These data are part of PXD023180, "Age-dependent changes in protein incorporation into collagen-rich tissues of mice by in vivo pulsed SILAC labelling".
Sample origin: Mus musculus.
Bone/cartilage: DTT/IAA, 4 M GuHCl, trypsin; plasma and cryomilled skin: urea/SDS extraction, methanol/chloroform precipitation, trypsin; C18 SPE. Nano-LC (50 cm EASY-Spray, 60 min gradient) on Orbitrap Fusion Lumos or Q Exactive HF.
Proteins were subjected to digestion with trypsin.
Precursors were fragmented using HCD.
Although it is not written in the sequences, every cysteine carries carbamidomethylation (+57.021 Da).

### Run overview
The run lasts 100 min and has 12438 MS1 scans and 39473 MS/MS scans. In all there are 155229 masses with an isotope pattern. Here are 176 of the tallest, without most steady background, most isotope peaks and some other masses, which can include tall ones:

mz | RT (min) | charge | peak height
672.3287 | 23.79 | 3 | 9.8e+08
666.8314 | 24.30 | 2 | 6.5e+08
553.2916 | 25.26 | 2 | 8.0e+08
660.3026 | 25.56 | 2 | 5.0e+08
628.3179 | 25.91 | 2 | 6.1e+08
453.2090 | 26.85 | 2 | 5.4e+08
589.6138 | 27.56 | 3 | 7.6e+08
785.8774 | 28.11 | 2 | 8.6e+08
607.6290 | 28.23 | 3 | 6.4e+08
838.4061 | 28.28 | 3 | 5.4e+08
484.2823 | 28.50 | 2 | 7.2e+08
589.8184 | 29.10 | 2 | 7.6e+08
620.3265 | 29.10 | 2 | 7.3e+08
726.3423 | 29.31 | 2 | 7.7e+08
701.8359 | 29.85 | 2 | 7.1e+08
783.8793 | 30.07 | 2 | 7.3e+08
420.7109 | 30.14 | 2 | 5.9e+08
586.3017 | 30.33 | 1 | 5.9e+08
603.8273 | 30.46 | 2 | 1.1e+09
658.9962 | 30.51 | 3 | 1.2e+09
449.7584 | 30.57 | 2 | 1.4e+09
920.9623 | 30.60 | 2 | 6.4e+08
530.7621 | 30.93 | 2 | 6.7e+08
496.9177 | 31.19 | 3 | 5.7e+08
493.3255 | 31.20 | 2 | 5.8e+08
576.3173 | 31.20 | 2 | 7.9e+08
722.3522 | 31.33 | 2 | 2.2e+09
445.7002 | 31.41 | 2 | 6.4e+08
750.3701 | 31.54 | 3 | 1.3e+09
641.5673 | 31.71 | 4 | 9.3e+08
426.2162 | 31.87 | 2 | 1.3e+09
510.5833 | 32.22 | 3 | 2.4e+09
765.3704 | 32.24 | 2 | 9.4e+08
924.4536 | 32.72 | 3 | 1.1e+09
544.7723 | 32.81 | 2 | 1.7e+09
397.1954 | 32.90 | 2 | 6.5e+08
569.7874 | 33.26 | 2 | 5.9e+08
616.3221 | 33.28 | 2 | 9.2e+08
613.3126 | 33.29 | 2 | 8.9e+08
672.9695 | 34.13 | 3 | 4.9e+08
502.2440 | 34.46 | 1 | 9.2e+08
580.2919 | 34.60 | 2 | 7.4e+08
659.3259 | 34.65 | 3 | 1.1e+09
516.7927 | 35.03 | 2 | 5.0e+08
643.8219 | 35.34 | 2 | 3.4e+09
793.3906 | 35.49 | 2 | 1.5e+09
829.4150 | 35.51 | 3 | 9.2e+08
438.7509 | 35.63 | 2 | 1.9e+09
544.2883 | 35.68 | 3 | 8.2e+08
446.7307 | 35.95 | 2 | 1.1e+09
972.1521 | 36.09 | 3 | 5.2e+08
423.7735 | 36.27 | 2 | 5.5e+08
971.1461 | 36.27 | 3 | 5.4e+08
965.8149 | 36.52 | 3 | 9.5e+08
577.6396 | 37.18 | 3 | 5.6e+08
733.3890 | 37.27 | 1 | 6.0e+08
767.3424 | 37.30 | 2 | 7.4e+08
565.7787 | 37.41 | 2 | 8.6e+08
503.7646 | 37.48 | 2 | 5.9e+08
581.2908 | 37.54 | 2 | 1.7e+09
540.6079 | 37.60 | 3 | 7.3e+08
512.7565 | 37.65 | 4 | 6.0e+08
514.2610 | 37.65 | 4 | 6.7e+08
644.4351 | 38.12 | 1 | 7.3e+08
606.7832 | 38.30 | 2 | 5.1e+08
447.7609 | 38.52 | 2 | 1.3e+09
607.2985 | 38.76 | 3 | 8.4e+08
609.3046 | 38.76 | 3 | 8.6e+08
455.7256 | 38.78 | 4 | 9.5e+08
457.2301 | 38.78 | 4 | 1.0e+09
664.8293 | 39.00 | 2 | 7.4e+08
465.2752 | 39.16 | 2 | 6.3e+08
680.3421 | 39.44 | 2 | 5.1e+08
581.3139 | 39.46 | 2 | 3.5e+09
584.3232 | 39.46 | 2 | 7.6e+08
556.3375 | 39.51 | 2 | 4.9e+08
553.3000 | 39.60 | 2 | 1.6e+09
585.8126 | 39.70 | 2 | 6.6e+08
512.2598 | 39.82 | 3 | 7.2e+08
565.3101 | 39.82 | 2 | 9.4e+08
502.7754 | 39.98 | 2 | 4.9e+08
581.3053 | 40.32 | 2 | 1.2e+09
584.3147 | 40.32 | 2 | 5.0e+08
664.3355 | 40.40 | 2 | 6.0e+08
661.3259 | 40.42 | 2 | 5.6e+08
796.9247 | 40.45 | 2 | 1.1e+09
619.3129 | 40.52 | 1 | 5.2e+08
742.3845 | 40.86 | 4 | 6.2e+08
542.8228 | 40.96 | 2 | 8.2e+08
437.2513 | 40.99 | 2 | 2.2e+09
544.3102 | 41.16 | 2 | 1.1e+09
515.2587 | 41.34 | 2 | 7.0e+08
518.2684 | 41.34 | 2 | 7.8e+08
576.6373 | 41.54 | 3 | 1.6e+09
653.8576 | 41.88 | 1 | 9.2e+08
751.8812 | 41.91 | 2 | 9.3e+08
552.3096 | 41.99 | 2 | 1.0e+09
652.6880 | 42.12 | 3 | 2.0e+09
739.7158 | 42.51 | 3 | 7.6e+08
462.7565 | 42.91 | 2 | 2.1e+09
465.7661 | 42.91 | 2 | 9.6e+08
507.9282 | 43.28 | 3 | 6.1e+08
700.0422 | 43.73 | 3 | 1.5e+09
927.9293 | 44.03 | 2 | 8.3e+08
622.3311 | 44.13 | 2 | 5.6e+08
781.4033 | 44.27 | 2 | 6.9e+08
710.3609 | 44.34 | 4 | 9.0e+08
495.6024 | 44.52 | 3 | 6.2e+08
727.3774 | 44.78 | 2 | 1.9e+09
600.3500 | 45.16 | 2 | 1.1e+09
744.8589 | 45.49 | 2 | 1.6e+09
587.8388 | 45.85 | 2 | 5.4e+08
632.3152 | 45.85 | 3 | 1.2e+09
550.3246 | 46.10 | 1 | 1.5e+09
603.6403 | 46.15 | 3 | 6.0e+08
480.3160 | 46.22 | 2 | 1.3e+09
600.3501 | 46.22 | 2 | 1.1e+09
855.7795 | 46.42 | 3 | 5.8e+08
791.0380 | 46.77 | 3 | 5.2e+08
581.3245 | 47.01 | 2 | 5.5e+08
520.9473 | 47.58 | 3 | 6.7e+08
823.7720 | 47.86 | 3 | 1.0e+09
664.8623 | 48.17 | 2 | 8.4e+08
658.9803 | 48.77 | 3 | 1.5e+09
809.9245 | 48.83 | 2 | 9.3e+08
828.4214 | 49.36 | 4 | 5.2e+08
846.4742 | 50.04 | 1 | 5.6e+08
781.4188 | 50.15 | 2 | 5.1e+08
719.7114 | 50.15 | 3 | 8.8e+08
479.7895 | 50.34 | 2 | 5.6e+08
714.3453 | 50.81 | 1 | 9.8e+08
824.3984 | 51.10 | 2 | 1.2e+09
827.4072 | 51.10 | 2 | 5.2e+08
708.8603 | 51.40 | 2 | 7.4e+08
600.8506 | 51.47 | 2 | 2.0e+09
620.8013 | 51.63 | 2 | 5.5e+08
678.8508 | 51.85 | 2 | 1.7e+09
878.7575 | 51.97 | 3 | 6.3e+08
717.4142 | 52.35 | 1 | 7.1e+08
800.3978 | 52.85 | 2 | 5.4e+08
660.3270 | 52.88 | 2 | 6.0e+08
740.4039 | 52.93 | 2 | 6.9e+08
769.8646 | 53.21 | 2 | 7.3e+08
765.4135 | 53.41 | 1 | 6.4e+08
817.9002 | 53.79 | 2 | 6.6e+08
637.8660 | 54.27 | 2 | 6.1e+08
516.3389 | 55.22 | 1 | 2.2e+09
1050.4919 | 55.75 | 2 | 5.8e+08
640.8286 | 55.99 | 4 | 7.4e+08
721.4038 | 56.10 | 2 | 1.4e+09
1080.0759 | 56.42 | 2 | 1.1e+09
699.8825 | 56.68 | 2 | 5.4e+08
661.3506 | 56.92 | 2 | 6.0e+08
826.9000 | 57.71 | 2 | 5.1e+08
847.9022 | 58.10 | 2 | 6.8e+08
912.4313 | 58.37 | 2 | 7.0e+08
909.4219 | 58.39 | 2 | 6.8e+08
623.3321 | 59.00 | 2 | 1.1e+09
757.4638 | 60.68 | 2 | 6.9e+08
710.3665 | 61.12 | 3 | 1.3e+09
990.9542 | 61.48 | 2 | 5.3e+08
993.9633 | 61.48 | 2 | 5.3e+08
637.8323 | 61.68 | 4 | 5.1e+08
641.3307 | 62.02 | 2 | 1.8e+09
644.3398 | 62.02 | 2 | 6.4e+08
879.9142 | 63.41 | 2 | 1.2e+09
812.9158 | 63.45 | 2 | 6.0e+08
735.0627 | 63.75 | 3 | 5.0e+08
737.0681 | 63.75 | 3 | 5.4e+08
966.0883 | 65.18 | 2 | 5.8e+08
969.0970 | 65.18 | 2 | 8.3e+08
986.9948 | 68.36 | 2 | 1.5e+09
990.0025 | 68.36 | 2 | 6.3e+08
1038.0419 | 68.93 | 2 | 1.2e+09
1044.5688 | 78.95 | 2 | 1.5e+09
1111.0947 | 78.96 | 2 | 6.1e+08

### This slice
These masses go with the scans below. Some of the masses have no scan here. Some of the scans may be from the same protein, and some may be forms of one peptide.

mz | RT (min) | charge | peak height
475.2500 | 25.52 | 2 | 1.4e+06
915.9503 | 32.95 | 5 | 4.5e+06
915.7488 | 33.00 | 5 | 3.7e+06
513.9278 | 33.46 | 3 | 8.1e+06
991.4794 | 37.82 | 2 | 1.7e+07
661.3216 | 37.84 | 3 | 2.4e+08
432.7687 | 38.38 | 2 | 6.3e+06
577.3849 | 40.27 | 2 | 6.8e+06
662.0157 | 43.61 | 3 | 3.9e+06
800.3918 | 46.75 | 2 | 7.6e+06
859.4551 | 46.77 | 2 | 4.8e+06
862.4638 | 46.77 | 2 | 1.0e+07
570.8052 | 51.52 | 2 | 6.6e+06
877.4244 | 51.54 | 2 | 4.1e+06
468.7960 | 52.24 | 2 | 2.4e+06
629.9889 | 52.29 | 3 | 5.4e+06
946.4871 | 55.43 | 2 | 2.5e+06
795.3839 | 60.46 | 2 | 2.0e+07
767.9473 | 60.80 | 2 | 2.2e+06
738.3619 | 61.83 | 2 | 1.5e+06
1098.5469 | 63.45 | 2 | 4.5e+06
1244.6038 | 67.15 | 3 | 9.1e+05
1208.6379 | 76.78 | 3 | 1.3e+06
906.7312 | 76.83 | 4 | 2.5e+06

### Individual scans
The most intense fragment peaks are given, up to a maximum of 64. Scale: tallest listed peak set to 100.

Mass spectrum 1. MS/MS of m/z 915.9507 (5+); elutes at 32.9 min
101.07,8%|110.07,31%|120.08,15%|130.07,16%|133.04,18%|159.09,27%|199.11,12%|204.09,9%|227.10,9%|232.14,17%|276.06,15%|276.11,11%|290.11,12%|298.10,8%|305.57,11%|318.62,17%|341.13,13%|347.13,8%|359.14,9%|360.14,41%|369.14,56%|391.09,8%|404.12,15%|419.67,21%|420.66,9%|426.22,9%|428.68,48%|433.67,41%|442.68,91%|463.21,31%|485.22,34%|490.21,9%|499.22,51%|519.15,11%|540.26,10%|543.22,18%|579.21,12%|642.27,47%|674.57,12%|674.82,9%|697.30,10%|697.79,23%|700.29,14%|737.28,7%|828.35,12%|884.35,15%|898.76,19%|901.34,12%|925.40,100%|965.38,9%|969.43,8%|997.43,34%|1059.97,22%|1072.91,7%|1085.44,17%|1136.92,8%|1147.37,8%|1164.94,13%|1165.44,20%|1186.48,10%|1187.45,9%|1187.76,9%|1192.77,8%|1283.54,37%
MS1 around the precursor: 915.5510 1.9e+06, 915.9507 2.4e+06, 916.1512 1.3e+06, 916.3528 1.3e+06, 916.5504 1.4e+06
Assignments: 925.40 y9, 442.68 b8²⁺, 369.14 b7²⁺, 499.22 b9²⁺, 642.27 y12²⁺, 433.67 b8-H2O²⁺, 360.14 b7-H2O²⁺, 1283.54 y12, 997.43 b9, 110.07 imm H, 463.21 y9²⁺, 159.09 imm W, 697.79 y13-NH3²⁺, 1165.44 b20²⁺+i, 133.04 imm C(cam), 543.22 y10²⁺, 318.62 b6²⁺, 232.14 y2, 1085.44 y10, 884.35 b8, 120.08 imm F, 276.06 int CD, 404.12 int CDQ, 700.29 y6, 341.13 int PTC-H2O, 1164.94 b20²⁺, 579.21 b5, 290.11 b5²⁺, 199.11 int PT, 901.34 y16²⁺, 828.35 y8, 519.15 int DCDQ, 697.30 y13-H2O²⁺, 1186.48 y11, 540.26 y5, 227.10 int PE, 965.38 y18²⁺, 490.21 b9-H2O²⁺, 426.22 y4, 359.14 int PTC, 298.10 b2, 1192.77 y31³⁺, 969.43 a9, 391.09 int DCD, 101.07 imm Q, 737.28 b7
Proposed peptides: {"HCSGHGTFLPETCSCHCDQGWEGADCDQPTCPGACNGHGR with an M+3 precursor": 0.85}
From: Tenascin-N (Tnn, Q80Z71)

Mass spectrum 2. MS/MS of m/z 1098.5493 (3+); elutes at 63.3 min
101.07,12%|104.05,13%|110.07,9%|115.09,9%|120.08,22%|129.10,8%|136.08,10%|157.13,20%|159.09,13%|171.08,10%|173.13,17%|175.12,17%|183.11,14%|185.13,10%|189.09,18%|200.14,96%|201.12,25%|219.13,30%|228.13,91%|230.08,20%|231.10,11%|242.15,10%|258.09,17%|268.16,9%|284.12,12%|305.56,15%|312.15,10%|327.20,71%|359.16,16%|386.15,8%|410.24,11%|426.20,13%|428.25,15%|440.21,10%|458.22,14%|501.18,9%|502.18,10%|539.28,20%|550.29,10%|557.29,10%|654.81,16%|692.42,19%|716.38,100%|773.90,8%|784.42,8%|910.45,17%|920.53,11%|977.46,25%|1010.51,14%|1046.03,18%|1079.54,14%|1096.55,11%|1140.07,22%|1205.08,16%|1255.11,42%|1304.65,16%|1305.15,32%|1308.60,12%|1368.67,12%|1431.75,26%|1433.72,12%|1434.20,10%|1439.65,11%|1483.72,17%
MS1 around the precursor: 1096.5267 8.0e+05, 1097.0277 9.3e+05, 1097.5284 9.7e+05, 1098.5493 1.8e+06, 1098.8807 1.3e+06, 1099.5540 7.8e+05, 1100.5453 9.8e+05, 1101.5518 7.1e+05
Assignments: 716.38 y12²⁺, 200.14 a2, 228.13 b2, 327.20 b3, 1255.11 y22²⁺, 1305.15 y23²⁺+i, 1431.75 y12, 201.12 int VT, 1140.07 y20²⁺, 539.28 b5-H2O, 692.42 y5, 189.09 int ST, 1046.03 y18²⁺, 1483.72 y26²⁺, 173.13 int VT-CO, 175.12 y1, 910.45 y15²⁺, 1304.65 y23²⁺, 359.16 int TEQ, 428.25 b4, 458.22 int VTEQ, 183.11 int VT-H2O, 1010.51 y17²⁺, 159.09 imm W, 1368.67 y24²⁺, 101.07 imm Q, 231.10 int TE, 920.53 y7, 410.24 b4-H2O, 1096.55 y19²⁺, 557.29 b5, 312.15 int DPV, 136.08 imm Y, 171.08 int ST-H2O, 773.90 y13²⁺, 784.42 b7
Proposed peptides: {"NLVTEQVTESTATVSWDPVEADIDRYVVR with an M+1 precursor": 0.99}
From: Tenascin-N (Tnn, Q80Z71)

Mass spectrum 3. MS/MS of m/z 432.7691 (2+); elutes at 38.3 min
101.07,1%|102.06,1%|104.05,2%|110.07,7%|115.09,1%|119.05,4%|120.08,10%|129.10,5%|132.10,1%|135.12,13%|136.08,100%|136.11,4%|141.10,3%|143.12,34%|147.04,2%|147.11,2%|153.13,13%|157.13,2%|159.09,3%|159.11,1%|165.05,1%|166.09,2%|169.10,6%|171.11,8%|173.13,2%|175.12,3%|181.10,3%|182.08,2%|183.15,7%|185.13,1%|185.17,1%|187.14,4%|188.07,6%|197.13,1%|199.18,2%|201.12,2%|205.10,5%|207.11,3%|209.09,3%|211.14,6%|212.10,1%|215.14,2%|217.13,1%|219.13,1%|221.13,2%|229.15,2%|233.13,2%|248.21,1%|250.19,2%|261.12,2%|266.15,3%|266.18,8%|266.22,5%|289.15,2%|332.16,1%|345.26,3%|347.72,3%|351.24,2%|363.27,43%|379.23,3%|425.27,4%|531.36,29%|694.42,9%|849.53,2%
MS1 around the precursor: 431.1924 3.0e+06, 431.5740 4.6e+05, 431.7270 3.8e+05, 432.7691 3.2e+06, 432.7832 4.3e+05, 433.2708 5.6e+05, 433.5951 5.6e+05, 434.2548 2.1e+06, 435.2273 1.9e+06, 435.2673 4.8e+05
Assignments: 136.08 imm Y, 363.27 y3, 143.12 a2, 531.36 y5, 135.12 y1-H2O, 153.13 y1, 694.42 y6, 171.11 b2, 266.18 y5²⁺, 183.15 int PL-CO, 211.14 int PL, 169.10 int PA, 266.22 y2, 136.11 y1-NH3, 379.23 int PAPL, 345.26 y3-H2O, 266.15 int PAP, 141.10 int PA-CO, 347.72 y6²⁺, 261.12 int YP, 233.13 int YP-CO, 332.16 int YPA, 248.21 y2-H2O
Proposed peptides: {"GLYPAPLK[Label:13C(6)]": 0.98}
From: Trifunctional enzyme subunit alpha, mitochondrial (Hadha, Q8BMS1)

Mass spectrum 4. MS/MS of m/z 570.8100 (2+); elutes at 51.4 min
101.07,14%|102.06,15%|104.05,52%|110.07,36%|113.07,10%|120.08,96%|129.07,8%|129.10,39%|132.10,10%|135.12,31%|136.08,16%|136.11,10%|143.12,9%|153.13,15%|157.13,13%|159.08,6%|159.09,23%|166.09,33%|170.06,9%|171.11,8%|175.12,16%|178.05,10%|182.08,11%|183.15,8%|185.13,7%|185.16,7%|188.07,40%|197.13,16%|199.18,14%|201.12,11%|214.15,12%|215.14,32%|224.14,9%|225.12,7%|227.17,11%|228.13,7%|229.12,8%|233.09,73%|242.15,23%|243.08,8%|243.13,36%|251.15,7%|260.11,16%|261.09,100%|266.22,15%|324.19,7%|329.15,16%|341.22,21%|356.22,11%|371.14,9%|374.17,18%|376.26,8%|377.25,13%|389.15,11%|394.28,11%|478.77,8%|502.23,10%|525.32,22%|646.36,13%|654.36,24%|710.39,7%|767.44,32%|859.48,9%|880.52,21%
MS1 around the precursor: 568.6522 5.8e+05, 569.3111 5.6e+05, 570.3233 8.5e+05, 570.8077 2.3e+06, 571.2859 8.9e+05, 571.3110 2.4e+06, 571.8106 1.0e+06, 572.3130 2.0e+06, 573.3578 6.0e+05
Assignments: 261.09 b2, 233.09 a2, 104.05 imm M, 767.44 y6, 135.12 y1-H2O, 654.36 y5, 525.32 y4, 880.52 y7, 374.17 b3, 266.22 y2, 153.13 y1, 102.06 imm E, 101.07 imm Q, 377.25 y3-NH3, 389.15 int EMQ, 356.22 int EIL, 394.28 y3, 502.23 int LEMQ, 136.11 y1-NH3, 371.14 int EMQ-H2O, 243.08 b2-H2O, 376.26 y3-H2O
Proposed peptides: {"MEILEMQLK[Label:13C(6)]": 0.99}
From: Tropomyosin alpha-4 chain (Tpm4, Q6IRU2)

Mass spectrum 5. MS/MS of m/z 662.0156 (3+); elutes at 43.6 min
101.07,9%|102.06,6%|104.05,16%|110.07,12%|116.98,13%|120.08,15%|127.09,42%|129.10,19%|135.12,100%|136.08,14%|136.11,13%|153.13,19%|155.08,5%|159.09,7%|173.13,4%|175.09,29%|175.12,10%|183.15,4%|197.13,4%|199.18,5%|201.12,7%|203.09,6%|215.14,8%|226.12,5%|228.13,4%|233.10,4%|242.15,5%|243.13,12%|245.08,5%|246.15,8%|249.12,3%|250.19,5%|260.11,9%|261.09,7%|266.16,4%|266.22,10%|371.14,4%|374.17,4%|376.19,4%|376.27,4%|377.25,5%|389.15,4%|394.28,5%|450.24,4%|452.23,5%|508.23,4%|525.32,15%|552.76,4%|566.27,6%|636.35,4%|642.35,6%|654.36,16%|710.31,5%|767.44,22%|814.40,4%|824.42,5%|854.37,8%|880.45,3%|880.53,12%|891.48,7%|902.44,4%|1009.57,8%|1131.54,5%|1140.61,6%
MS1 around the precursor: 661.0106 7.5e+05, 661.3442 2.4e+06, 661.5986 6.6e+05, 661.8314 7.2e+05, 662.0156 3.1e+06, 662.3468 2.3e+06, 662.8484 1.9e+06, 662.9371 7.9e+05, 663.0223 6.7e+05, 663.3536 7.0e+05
Against scan 4, this peptide measures about 843.42 Da heavier. Recurring here: that scan's y1, y2, y3, y4, y5, y6 and y7.
Assignments: 135.12 y1-H2O, 175.09 a2, 767.44 y6, 153.13 y1, 654.36 y5, 104.05 imm M, 525.32 y4, 136.11 y1-NH3, 880.53 y7, 266.22 y2, 101.07 imm Q, 1009.57 y8, 891.48 y14²⁺, 102.06 imm E, 203.09 b2, 1140.61 y9, 710.31 b6, 824.42 y13²⁺, 394.28 y3, 377.25 y3-NH3, 452.23 b4, 376.27 y3-H2O, 371.14 int EMQ-H2O, 374.17 int MEI, 508.23 int K[Label:13C(6)]DEE, 552.76 b9²⁺, 389.15 int EMQ, 636.35 y5-H2O
Proposed peptides: {"AMK[Label:13C(6)]DEEK[Label:13C(6)]MEILEMQLK[Label:13C(6)]": 0.99}
From: Tropomyosin alpha-4 chain (Tpm4, Q6IRU2)

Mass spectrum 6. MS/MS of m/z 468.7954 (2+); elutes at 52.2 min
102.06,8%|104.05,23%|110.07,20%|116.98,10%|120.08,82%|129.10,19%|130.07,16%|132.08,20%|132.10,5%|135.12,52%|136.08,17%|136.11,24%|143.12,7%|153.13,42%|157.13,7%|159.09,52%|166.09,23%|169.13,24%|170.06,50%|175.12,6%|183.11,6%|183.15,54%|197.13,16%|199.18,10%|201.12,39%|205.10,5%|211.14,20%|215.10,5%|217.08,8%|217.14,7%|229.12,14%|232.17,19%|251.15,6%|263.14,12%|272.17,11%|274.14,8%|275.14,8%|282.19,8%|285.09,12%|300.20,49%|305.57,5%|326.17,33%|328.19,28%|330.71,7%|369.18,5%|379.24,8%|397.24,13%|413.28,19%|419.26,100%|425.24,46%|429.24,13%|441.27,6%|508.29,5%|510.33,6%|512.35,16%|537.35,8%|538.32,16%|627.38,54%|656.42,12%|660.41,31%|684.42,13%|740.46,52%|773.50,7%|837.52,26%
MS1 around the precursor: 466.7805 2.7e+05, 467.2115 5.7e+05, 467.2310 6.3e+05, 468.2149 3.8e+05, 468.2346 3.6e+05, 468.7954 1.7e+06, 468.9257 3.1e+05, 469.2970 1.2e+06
Assignments: 419.26 y7²⁺, 120.08 imm F, 627.38 y5, 183.15 int PL-CO, 740.46 y6, 135.12 y1-H2O, 300.20 y2, 425.24 b4, 153.13 y1, 201.12 int LD-CO, 326.17 int PLD, 328.19 int LDV, 837.52 y7, 169.13 a2, 136.11 y1-NH3, 211.14 int PL, 413.28 y3, 538.32 int PLDVI, 197.13 b2, 512.35 y4, 229.12 int LD, 397.24 a4, 282.19 y2-H2O, 441.27 int LDVI, 215.10 int DV
Proposed peptides: {"VPLDVIFK[Label:13C(6)]": 0.99}
From: Lysosome-associated membrane glycoprotein 2 (Lamp2, P17047)

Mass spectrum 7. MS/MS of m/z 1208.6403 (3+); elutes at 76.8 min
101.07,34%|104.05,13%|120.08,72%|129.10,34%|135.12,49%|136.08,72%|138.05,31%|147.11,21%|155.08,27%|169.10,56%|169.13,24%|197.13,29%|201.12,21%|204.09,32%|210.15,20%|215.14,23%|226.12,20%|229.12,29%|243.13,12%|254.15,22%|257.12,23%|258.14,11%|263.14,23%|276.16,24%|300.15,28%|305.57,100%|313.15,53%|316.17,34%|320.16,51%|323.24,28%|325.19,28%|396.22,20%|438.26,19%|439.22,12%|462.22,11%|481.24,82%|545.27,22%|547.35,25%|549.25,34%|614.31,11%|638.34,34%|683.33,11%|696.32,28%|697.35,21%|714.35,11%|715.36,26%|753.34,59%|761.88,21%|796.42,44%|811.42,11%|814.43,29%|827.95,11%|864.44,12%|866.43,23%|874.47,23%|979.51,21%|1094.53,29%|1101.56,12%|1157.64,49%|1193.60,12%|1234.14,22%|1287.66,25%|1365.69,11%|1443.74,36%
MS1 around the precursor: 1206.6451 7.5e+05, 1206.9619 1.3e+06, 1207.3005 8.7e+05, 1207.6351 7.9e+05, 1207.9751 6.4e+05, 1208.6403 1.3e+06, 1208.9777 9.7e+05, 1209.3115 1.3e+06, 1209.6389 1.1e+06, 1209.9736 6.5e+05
Assignments: 120.08 imm F, 135.12 y1-H2O, 1443.74 y14, 638.34 y6, 101.07 imm Q, 323.24 y3, 547.35 b5, 1287.66 y12, 874.47 y8, 1234.14 y25²⁺, 210.15 y2, 438.26 y4
Proposed peptides: {"K[Label:13C(6)]LDALTTGFGFPVGAATLADEVGVDVAQHVAEDLGK[Label:13C(6)]": 0.90}
From: Trifunctional enzyme subunit alpha, mitochondrial (Hadha, Q8BMS1)

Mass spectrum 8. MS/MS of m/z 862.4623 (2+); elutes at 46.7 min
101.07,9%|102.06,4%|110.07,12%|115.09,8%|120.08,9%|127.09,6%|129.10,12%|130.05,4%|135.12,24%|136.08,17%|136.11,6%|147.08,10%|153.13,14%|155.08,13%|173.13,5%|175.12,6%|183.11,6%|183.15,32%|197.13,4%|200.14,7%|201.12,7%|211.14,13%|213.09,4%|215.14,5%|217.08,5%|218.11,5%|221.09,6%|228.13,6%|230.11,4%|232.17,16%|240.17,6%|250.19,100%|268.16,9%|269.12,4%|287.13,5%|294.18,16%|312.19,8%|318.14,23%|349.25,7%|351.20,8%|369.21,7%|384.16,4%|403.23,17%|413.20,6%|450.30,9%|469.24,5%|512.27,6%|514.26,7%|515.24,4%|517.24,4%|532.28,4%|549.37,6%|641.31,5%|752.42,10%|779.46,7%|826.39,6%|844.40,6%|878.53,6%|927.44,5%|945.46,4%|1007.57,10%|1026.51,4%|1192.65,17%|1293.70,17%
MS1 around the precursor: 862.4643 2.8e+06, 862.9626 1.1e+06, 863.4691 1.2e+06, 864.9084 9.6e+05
Assignments: 250.19 y2, 183.15 int PL-CO, 135.12 y1-H2O, 318.14 b3, 1293.70 y12, 136.08 imm Y, 1192.65 y11, 294.18 int PLT-H2O, 232.17 y2-H2O, 153.13 y1, 155.08 int GP, 211.14 int PL, 752.42 y14²⁺, 1007.57 y9, 268.16 int GPL, 450.30 y4, 101.07 imm Q, 312.19 int PLT, 349.25 y3, 779.46 y7, 201.12 int VT, 514.26 b5-H2O, 369.21 int GPLT, 878.53 y8, 549.37 y5, 183.11 int VT-H2O, 127.09 int GP-CO, 136.11 y1-NH3, 221.09 b2, 215.14 int LT, 173.13 int VT-CO, 287.13 int TGQ, 102.06 imm E, 945.46 b9, 532.28 b5, 197.13 int VP, 269.12 int TGQ-H2O
Proposed peptides: {"YGPLTGQEVTEVTVPK[Label:13C(6)]": 0.99}
From: Tenascin-N (Tnn, Q80Z71)

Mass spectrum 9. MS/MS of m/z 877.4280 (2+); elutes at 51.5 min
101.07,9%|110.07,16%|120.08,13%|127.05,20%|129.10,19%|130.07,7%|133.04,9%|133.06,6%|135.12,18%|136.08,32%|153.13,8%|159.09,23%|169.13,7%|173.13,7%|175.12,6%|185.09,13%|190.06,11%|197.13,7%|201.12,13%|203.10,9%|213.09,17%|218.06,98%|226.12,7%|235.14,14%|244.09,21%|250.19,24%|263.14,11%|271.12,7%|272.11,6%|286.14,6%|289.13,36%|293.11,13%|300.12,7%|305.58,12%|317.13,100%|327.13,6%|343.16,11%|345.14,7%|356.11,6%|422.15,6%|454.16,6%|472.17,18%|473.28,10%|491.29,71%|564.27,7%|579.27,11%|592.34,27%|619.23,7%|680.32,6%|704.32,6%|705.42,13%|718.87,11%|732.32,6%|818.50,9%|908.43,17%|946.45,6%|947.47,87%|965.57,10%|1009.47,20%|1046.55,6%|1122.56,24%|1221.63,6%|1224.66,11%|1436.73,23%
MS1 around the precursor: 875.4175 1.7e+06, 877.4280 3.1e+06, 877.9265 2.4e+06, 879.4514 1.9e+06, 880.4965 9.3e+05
Assignments: 136.08 imm Y, 1122.56 y10, 244.09 b2, 1009.47 y9, 908.43 y8, 293.11 y2-H2O, 101.07 imm Q, 564.27 y5, 345.14 b3, 327.13 b3-H2O, 1221.63 y11
Proposed peptides: {"DQTSTVLTGMRPGVEY": 0.90}
From: Tenascin-N (Tnn, Q80Z71)

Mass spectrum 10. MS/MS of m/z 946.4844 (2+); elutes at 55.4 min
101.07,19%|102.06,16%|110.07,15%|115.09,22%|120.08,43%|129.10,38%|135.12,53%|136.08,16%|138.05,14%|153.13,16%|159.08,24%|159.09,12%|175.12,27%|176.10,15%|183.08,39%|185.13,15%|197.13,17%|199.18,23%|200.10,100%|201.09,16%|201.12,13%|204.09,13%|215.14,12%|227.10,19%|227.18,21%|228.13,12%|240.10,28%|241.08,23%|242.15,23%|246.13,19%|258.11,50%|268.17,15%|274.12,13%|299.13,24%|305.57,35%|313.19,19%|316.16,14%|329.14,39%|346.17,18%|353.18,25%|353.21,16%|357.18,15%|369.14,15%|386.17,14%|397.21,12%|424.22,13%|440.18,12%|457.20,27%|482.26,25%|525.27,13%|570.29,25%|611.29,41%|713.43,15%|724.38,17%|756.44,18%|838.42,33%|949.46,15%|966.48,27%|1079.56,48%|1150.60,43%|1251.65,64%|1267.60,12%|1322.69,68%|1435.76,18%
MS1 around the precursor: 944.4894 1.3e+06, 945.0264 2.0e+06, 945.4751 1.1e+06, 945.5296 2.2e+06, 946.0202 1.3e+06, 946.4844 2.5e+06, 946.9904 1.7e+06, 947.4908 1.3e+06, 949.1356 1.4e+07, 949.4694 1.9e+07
Assignments: 200.10 b2, 1322.69 y12, 1251.65 y11, 135.12 y1-H2O, 258.11 int QE, 1079.56 y9, 1150.60 y10, 611.29 y5, 329.14 b3, 183.08 b2-NH3, 838.42 y7, 240.10 int QE-H2O, 457.20 b4, 966.48 y8, 482.26 y4, 570.29 b5, 242.15 int QL, 313.19 int QLA, 101.07 imm Q, 1435.76 y13, 724.38 y6, 353.21 y3, 102.06 imm E, 153.13 y1, 201.09 int EA, 949.46 y8-NH3, 357.18 int NLE, 185.13 int LA, 386.17 int QEQ, 228.13 int NL, 440.18 b4-NH3
Proposed peptides: {"AQEQLATALQNLEEAEK[Label:13C(6)]": 0.99}
From: Tropomyosin alpha-4 chain (Tpm4, Q6IRU2)

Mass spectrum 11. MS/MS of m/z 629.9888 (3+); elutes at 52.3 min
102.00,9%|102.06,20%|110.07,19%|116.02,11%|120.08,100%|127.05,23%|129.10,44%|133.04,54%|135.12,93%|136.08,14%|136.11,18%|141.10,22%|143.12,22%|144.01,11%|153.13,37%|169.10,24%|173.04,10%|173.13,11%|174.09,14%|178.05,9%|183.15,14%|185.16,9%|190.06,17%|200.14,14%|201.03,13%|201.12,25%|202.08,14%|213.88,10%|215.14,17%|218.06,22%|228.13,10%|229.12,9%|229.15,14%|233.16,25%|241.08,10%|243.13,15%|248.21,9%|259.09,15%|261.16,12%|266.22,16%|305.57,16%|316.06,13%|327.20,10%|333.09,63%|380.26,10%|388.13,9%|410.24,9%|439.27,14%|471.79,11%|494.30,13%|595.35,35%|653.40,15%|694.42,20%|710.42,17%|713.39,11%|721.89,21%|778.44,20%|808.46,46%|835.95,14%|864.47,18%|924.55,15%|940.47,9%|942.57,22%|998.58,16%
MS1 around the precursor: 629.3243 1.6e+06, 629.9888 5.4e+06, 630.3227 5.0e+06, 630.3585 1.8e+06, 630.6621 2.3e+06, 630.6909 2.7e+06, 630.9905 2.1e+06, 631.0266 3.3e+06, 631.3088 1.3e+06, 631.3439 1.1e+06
Assignments: 135.12 y1-H2O, 333.09 b3, 133.04 a1, 808.46 y7, 153.13 y1, 595.35 y5, 218.06 b2, 942.57 y8, 721.89 y12²⁺, 694.42 y6, 102.06 imm E, 778.44 y13²⁺, 864.47 y15²⁺, 136.11 y1-NH3, 190.06 a2, 266.22 y2, 835.95 y14²⁺, 494.30 y4, 471.79 y8²⁺, 713.39 y12-NH3²⁺, 380.26 y3, 388.13 int EEE, 248.21 y2-H2O
Proposed peptides: {"CGDLEEELK[Label:13C(6)]NVTNNLK[Label:13C(6)]": 0.99}
From: Tropomyosin alpha-4 chain (Tpm4, Q6IRU2)

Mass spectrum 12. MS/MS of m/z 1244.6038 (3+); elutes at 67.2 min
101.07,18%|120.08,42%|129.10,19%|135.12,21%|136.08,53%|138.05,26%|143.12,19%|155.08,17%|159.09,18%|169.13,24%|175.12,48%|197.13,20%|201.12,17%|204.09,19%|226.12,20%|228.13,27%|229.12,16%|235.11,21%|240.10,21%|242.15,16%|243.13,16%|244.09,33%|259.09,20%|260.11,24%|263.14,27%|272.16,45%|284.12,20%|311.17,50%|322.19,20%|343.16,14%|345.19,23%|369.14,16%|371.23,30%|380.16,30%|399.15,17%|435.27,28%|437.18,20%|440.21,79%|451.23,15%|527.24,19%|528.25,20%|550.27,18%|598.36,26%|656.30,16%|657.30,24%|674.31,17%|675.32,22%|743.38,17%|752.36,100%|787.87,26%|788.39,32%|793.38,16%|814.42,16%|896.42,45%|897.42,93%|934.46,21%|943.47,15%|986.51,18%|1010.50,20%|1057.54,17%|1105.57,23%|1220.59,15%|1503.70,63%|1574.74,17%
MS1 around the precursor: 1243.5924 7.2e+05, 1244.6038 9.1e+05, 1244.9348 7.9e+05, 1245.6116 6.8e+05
Assignments: 752.36 y13²⁺, 1503.70 y13, 175.12 y1, 272.16 b3, 120.08 imm F, 371.23 b4, 435.27 y3, 787.87 y14²⁺, 598.36 b6, 1105.57 y9, 675.32 y11²⁺, 322.19 y2, 226.12 int APG, 284.12 int PGE, 101.07 imm Q, 1574.74 y14, 399.15 int PGED, 943.47 b9, 1220.59 y10
Proposed peptides: {"SALVQVETDPQSLSDDGTSLLAPGEDGEEQNIIFR with an M+1 precursor": 0.90}
From: Tenascin-N (Tnn, Q80Z71)

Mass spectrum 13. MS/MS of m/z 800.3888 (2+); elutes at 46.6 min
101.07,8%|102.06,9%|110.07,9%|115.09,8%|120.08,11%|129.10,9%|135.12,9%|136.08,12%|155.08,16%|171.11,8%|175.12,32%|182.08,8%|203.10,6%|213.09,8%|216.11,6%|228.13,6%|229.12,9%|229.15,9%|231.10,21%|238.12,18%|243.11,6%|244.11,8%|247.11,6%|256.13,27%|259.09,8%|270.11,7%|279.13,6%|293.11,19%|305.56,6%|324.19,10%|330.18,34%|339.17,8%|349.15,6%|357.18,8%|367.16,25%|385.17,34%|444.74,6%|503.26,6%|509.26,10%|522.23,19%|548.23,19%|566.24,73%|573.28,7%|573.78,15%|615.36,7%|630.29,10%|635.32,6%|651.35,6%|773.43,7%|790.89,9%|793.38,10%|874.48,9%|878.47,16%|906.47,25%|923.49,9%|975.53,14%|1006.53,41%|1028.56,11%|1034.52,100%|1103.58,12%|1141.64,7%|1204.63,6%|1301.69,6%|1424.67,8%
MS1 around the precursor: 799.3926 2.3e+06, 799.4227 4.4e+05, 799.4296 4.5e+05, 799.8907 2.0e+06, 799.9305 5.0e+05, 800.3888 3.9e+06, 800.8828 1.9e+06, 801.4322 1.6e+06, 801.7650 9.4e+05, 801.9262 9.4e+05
Assignments: 1034.52 b9, 566.24 y5, 1006.53 a9, 385.17 int PGTE, 256.13 int PGT, 906.47 b8, 548.23 y5-H2O, 293.11 y2-H2O, 522.23 b4, 238.12 int PGT-H2O, 878.47 a8, 136.08 imm Y, 793.38 b7, 102.06 imm E, 182.08 y1, 101.07 imm Q, 635.32 b5
Proposed peptides: {"SRYDITGLQPGTEY": 0.90}
From: Tenascin-N (Tnn, Q80Z71)

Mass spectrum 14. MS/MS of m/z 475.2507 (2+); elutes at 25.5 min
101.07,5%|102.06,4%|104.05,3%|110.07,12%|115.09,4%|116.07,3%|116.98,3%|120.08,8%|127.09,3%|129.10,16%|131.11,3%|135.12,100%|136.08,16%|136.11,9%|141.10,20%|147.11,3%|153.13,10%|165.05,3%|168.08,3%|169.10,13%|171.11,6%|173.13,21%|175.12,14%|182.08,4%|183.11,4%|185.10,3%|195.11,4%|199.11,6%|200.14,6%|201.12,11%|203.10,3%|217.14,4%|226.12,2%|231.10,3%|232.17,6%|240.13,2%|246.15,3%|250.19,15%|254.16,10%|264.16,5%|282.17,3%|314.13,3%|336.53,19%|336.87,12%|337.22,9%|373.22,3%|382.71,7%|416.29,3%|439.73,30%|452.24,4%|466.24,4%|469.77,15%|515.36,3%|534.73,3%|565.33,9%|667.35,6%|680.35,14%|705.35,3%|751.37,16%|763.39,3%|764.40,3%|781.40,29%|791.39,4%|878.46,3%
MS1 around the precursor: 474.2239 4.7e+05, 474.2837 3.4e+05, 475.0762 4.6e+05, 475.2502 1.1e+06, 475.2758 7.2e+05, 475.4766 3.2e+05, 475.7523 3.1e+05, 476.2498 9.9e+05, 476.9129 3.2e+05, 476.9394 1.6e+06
Assignments: 135.12 y1-H2O, 439.73 y8²⁺, 781.40 y7, 141.10 a2, 250.19 y2, 680.35 y6, 169.10 b2, 153.13 y1, 337.22 y3, 136.11 y1-NH3, 565.33 y5, 232.17 y2-H2O, 452.24 y4, 466.24 p-H2O²⁺, 878.46 y8, 314.13 int PTD, 763.39 y7-H2O
Proposed peptides: {"APTDIDSPK[Label:13C(6)]": 0.99}
From: Tenascin-N (Tnn, Q80Z71)

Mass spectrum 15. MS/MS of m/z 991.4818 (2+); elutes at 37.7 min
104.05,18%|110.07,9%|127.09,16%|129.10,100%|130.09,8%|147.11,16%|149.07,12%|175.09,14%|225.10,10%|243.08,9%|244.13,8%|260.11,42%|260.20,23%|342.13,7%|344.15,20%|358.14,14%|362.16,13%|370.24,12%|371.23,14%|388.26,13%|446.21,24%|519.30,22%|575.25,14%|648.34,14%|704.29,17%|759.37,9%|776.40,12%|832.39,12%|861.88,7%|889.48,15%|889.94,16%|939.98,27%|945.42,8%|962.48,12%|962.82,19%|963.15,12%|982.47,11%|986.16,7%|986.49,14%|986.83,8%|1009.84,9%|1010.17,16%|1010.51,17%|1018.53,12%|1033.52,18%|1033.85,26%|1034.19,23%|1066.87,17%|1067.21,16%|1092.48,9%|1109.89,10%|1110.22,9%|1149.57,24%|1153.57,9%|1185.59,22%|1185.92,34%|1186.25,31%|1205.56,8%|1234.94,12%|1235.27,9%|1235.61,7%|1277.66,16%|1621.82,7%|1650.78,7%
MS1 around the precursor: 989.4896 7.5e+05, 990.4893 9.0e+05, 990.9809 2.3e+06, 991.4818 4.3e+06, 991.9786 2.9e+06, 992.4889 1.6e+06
Assignments: 129.10 y1-H2O, 1149.57 y9, 446.21 b4, 260.20 y2, 519.30 y4, 104.05 imm M, 704.29 b6, 889.94 y14²⁺, 1277.66 y10, 147.11 y1, 889.48 y7, 175.09 a2, 648.34 y5, 575.25 b5, 371.23 y3-NH3, 388.26 y3, 1018.53 y8, 776.40 y6, 370.24 y3-H2O, 832.39 b7, 982.47 p-NH3²⁺, 1092.48 b9, 759.37 y6-NH3, 1205.56 b10, 945.42 b8-H2O, 130.09 y1-NH3, 1650.78 y13
Proposed peptides: {"AMKDEEKMELQEMQLK with an M+1 precursor": 0.90}
From: Tropomyosin beta chain (Tpm2, P58774)

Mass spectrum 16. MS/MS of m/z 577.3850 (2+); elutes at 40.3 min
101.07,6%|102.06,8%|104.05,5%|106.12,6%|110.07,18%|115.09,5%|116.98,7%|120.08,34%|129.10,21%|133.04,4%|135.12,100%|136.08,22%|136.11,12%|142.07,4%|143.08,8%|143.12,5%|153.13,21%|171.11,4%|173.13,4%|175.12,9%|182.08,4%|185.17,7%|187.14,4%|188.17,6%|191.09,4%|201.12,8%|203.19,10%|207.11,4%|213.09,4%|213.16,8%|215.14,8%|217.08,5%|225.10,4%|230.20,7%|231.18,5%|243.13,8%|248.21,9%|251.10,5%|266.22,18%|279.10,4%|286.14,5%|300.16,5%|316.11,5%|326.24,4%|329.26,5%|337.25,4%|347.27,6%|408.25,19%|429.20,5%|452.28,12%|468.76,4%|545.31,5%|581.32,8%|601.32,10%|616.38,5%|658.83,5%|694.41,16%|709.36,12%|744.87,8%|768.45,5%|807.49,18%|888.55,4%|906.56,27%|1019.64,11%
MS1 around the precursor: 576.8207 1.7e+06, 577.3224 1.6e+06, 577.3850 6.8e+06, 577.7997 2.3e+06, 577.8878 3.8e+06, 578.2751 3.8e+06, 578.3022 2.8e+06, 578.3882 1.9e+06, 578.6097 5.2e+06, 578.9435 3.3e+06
Assignments: 135.12 y1-H2O, 906.56 y8, 153.13 y1, 266.22 y2, 807.49 y7, 694.41 y6, 136.11 y1-NH3, 452.28 y4, 1019.64 y9, 248.21 b2, 581.32 y5, 102.06 imm E, 230.20 b2-H2O, 347.27 b3, 231.18 b2-NH3, 300.16 int LEG, 329.26 b3-H2O, 316.11 int EGE, 429.20 int LEGE, 326.24 int LVI, 888.55 b8
Proposed peptides: {"K[Label:13C(6)]LVILEGELK[Label:13C(6)]": 0.99}
From: Tropomyosin alpha-4 chain (Tpm4, Q6IRU2)

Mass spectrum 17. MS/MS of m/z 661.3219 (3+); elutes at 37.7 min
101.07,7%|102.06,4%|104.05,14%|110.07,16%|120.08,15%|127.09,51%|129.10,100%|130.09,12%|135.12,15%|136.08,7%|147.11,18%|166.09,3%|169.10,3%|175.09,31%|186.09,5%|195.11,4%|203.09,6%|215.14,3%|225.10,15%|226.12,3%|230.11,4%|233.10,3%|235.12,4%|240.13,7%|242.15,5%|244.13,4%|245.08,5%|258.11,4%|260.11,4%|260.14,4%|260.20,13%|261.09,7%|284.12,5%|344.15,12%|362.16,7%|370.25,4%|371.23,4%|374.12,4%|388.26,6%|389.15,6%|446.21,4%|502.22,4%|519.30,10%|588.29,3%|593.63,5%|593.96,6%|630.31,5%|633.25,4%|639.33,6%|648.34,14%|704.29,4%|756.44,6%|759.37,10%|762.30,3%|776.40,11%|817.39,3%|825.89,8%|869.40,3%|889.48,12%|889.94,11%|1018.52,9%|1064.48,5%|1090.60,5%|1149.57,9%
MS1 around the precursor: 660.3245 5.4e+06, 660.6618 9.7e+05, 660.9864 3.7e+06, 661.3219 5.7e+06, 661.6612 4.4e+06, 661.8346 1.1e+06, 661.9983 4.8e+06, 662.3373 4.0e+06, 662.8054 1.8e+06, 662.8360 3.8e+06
Assignments: 129.10 y1-H2O, 175.09 a2, 147.11 y1, 104.05 imm M, 648.34 y5, 260.20 y2, 889.48 y7, 130.09 y1-NH3, 776.40 y6, 889.94 y14²⁺, 759.37 y6-NH3, 519.30 y4, 1018.52 y8, 1149.57 y9, 825.89 y13²⁺, 101.07 imm Q, 203.09 b2, 389.15 int QEM, 593.96 y14³⁺+i, 639.33 y10²⁺, 388.26 y3, 593.63 y14³⁺, 704.29 b6, 371.23 y3-NH3, 446.21 b4, 502.22 int KDEE, 102.06 imm E, 374.12 int DEE, 370.25 y3-H2O
Proposed peptides: {"AMKDEEKMELQEMQLK with an M+1 precursor": 0.90}
From: Tropomyosin beta chain (Tpm2, P58774)

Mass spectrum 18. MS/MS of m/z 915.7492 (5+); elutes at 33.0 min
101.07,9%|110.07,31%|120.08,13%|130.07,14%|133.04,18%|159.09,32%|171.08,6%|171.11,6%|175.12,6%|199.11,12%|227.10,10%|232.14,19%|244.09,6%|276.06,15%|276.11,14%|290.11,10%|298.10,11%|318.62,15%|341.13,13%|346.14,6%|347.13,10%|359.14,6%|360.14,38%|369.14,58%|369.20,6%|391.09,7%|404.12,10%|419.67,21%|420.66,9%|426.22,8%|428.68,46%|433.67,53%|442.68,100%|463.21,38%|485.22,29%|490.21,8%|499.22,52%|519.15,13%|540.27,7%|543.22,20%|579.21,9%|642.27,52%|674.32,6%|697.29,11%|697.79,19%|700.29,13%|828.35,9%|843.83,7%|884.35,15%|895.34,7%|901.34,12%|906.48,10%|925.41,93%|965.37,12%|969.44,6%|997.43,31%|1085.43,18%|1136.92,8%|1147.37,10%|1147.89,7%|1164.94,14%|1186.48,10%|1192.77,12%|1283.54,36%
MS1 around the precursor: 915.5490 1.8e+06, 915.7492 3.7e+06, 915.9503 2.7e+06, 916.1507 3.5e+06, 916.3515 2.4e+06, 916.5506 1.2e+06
Assignments: 442.68 b8²⁺, 925.41 y9, 369.14 b7²⁺, 433.67 b8-H2O²⁺, 499.22 b9²⁺, 642.27 y12²⁺, 360.14 b7-H2O²⁺, 463.21 y9²⁺, 1283.54 y12, 159.09 imm W, 997.43 b9, 110.07 imm H, 543.22 y10²⁺, 232.14 y2, 697.79 y13-NH3²⁺, 133.04 imm C(cam), 1085.43 y10, 318.62 b6²⁺, 276.06 int CD, 884.35 b8, 1164.94 b20²⁺, 700.29 y6, 341.13 int PTC-H2O, 120.08 imm F, 519.15 int DCDQ, 965.37 y18²⁺, 1192.77 y31³⁺, 901.34 y16²⁺, 199.11 int PT, 298.10 b2, 697.29 y13-H2O²⁺, 404.12 int CDQ, 290.11 b5²⁺, 1186.48 y11, 227.10 int PE, 828.35 y8, 579.21 b5, 101.07 imm Q, 490.21 b9-H2O²⁺, 426.22 y4, 843.83 y15²⁺, 391.09 int DCD, 540.27 y5, 175.12 y1, 359.14 int PTC, 244.09 int DQ, 369.20 y3, 171.11 int PT-CO, 969.44 a9
Proposed peptides: {"HCSGHGTFLPETCSCHCDQGWEGADCDQPTCPGACNGHGR with an M+2 precursor": 0.98}
From: Tenascin-N (Tnn, Q80Z71)

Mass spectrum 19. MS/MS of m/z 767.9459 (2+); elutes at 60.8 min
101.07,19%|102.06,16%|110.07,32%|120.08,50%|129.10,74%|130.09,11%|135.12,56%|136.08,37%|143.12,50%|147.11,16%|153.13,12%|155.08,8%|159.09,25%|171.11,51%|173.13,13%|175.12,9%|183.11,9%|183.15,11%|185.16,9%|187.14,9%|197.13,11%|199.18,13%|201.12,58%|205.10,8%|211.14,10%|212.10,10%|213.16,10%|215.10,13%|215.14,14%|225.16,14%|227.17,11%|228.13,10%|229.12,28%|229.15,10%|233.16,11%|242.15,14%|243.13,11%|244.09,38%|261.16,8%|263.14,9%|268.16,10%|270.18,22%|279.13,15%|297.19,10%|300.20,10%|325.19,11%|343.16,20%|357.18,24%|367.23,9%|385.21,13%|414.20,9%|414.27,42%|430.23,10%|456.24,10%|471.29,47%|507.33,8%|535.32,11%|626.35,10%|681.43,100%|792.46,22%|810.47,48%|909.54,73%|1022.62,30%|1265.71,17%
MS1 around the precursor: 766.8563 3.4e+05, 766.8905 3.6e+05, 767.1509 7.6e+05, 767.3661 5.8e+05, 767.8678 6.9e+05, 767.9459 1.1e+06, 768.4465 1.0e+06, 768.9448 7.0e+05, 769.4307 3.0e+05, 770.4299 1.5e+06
Assignments: 681.43 y7, 129.10 y1-H2O, 909.54 y9, 171.11 b2, 143.12 a2, 810.47 y8, 471.29 y5, 414.27 y4, 1022.62 y10, 357.18 int DQL, 792.46 y8-H2O, 270.18 b3, 343.16 int VDQ, 101.07 imm Q, 1265.71 y12, 102.06 imm E, 147.11 y1, 385.21 b4, 130.09 y1-NH3, 535.32 int PLGPGI, 325.19 int LGPG, 212.10 int GPG, 456.24 int LVDQ, 268.16 int PLG, 626.35 b6
Proposed peptides: {"GLVDQLVEPLGPGIK": 0.99}
From: Trifunctional enzyme subunit alpha, mitochondrial (Hadha, Q8BMS1)

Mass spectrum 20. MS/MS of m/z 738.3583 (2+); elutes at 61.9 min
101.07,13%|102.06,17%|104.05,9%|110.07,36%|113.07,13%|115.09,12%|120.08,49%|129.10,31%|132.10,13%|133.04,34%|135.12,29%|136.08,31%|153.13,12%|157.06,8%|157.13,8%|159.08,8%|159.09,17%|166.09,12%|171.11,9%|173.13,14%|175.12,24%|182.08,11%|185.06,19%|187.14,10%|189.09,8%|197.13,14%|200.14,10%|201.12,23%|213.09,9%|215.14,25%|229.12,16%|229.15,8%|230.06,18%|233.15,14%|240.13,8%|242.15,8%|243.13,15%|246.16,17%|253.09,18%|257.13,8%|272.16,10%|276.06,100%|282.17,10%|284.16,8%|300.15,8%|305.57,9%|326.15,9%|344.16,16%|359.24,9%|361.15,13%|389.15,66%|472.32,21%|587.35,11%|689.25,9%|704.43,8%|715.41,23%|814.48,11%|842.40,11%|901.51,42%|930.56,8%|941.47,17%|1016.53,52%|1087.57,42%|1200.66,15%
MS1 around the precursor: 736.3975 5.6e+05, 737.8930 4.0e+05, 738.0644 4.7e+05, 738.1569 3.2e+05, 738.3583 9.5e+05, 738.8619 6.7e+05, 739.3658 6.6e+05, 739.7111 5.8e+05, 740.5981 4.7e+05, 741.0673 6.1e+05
Assignments: 276.06 b2, 389.15 b3, 1016.53 y9, 1087.57 y10, 901.51 y8, 133.04 a1, 175.12 y1, 715.41 y6, 201.12 int DL-CO, 472.32 y4, 246.16 y2, 229.12 int DL, 1200.66 y11, 361.15 a3, 101.07 imm Q, 814.48 y7, 587.35 y5, 359.24 y3, 300.15 int DLA
Proposed peptides: {"CDLADSVQDLLAR": 0.99}
From: Tenascin-N (Tnn, Q80Z71)

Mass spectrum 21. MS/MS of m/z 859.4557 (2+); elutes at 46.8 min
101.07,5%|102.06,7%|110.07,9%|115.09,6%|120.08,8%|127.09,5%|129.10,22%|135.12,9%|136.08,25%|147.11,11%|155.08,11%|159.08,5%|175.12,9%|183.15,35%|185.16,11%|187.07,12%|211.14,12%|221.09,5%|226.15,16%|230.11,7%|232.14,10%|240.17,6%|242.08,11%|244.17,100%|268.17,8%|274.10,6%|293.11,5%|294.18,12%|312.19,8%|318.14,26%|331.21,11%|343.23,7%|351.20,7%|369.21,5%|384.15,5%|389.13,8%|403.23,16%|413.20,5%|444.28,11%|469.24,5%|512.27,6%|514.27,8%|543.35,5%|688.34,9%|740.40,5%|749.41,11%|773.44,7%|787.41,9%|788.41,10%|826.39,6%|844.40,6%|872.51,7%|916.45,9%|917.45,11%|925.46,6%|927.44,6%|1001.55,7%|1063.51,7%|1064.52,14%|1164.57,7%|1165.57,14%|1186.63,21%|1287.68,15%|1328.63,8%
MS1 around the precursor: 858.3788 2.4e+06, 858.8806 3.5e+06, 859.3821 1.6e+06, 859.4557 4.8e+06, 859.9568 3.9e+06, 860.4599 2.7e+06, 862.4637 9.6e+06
Against scan 8, this peptide measures about 6.01 Da lighter. Shared peaks include that scan's b2 and b3. Moved by the same mass: scan 8's y2 to 244.17, y3 to 343.23, y4 to 444.28, y5 to 543.35, y7 to 773.44.
Assignments: 244.17 y2, 318.14 b3, 136.08 imm Y, 129.10 y1-H2O, 1186.63 y11, 226.15 y2-H2O, 1287.68 y12, 294.18 int PLT-H2O, 749.41 y14²⁺, 444.28 y4, 147.11 y1, 268.17 int GPL, 312.19 int PLT, 514.27 b5-H2O, 343.23 y3, 1001.55 y9, 773.44 y7, 102.06 imm E, 872.51 y8, 369.21 int GPLT, 543.35 y5, 740.40 y14-H2O²⁺, 221.09 b2, 101.07 imm Q
Proposed peptides: {"YGPLTGQEVTEVTVPK": 0.99}
From: Tenascin-N (Tnn, Q80Z71)

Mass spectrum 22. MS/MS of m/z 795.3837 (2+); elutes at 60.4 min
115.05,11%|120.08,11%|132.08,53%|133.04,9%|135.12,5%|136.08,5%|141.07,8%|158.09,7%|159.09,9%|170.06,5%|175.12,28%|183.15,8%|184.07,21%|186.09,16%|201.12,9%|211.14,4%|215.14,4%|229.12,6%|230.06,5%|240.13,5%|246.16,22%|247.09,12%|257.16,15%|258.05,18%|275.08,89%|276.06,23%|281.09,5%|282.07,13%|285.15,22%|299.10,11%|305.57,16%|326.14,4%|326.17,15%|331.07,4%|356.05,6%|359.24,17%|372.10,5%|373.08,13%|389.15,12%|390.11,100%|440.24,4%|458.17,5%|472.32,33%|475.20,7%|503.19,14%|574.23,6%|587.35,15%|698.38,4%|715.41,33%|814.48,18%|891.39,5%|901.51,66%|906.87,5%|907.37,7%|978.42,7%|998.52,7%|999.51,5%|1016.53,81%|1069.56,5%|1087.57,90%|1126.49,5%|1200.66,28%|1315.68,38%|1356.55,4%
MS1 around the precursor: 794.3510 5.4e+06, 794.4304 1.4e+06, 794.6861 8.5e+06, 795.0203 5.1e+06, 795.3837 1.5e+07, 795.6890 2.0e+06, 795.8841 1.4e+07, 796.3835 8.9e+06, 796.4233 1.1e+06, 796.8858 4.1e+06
Against scan 20, the neutral mass is about 114.05 Da heavier. The peaks in common include that scan's y4, y5, y6, y7, y8, y9, y10 and y11. Moved by the same mass: scan 20's b2 to 390.11 (b3 here), b3 to 503.19 (b4 here).
Assignments: 390.11 b3, 1087.57 y10, 275.08 b2, 1016.53 y9, 901.51 y8, 1315.68 y12, 472.32 y4, 715.41 y6, 1200.66 y11, 175.12 y1, 276.06 int CD, 246.16 y2, 258.05 b2-NH3, 814.48 y7, 359.24 y3, 587.35 y5, 503.19 b4, 373.08 b3-NH3, 247.09 a2, 389.15 int CDL, 201.12 int DL-CO, 133.04 imm C(cam), 158.09 y1-NH3, 998.52 y9-H2O, 475.20 a4, 229.12 int DL, 574.23 b5, 1069.56 y10-H2O, 372.10 b3-H2O, 999.51 y9-NH3, 698.38 y6-NH3
Proposed peptides: {"NCDLADSVQDLLAR": 0.99}
From: Tenascin-N (Tnn, Q80Z71)

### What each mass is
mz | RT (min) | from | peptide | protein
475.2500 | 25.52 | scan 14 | APTDIDSPK[Label:13C(6)] | Tnn
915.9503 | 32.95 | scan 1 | HCSGHGTFLPETCSCHCDQGWEGADCDQPTCPGACNGHGR with an M+3 precursor | Tnn
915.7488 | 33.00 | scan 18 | HCSGHGTFLPETCSCHCDQGWEGADCDQPTCPGACNGHGR with an M+2 precursor | Tnn
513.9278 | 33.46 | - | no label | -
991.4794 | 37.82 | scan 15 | AMKDEEKMELQEMQLK with an M+1 precursor | Tpm2
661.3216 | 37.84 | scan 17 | AMKDEEKMELQEMQLK with an M+1 precursor | Tpm2
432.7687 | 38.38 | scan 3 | GLYPAPLK[Label:13C(6)] | Hadha
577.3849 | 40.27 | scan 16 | K[Label:13C(6)]LVILEGELK[Label:13C(6)] | Tpm4
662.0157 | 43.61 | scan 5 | AMK[Label:13C(6)]DEEK[Label:13C(6)]MEILEMQLK[Label:13C(6)] | Tpm4
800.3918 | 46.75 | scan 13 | SRYDITGLQPGTEY | Tnn
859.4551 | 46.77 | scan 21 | YGPLTGQEVTEVTVPK | Tnn
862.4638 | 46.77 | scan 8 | YGPLTGQEVTEVTVPK[Label:13C(6)] | Tnn
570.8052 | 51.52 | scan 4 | MEILEMQLK[Label:13C(6)] | Tpm4
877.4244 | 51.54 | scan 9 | DQTSTVLTGMRPGVEY | Tnn
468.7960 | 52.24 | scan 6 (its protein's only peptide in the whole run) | VPLDVIFK[Label:13C(6)] | Lamp2 (rests on one peptide)
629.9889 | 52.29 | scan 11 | CGDLEEELK[Label:13C(6)]NVTNNLK[Label:13C(6)] | Tpm4
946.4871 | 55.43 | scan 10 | AQEQLATALQNLEEAEK[Label:13C(6)] | Tpm4
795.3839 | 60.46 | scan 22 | NCDLADSVQDLLAR | Tnn
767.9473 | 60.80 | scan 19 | GLVDQLVEPLGPGIK | Hadha
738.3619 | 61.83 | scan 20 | CDLADSVQDLLAR | Tnn
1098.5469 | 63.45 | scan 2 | NLVTEQVTESTATVSWDPVEADIDRYVVR with an M+1 precursor | Tnn
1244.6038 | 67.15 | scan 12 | SALVQVETDPQSLSDDGTSLLAPGEDGEEQNIIFR with an M+1 precursor | Tnn
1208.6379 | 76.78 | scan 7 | K[Label:13C(6)]LDALTTGFGFPVGAATLADEVGVDVAQHVAEDLGK[Label:13C(6)] | Hadha
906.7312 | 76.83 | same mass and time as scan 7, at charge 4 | K[Label:13C(6)]LDALTTGFGFPVGAATLADEVGVDVAQHVAEDLGK[Label:13C(6)] | Hadha

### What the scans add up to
- Scans 1, 2, 8, 9, 12, 13, 14, 18, 20, 21 and 22: 9 peptides of Tenascin-N (Tnn, Q80Z71). These scans cover residues 53-87, 98-111, 141-180, 385-400, 406-419, 615-623, 800-828 and 844-859 of its 1560 residues.
- Scans 3, 7 and 19: 3 peptides of Trifunctional enzyme subunit alpha, mitochondrial (Hadha, Q8BMS1). These scans cover residues 216-230, 296-303 and 570-605 of its 763 residues.
- Scans 4, 5, 10, 11 and 16: 5 peptides of Tropomyosin alpha-4 chain (Tpm4, Q6IRU2). These scans cover residues 66-82, 98-113, 132-141 and 154-169 of its 248 residues.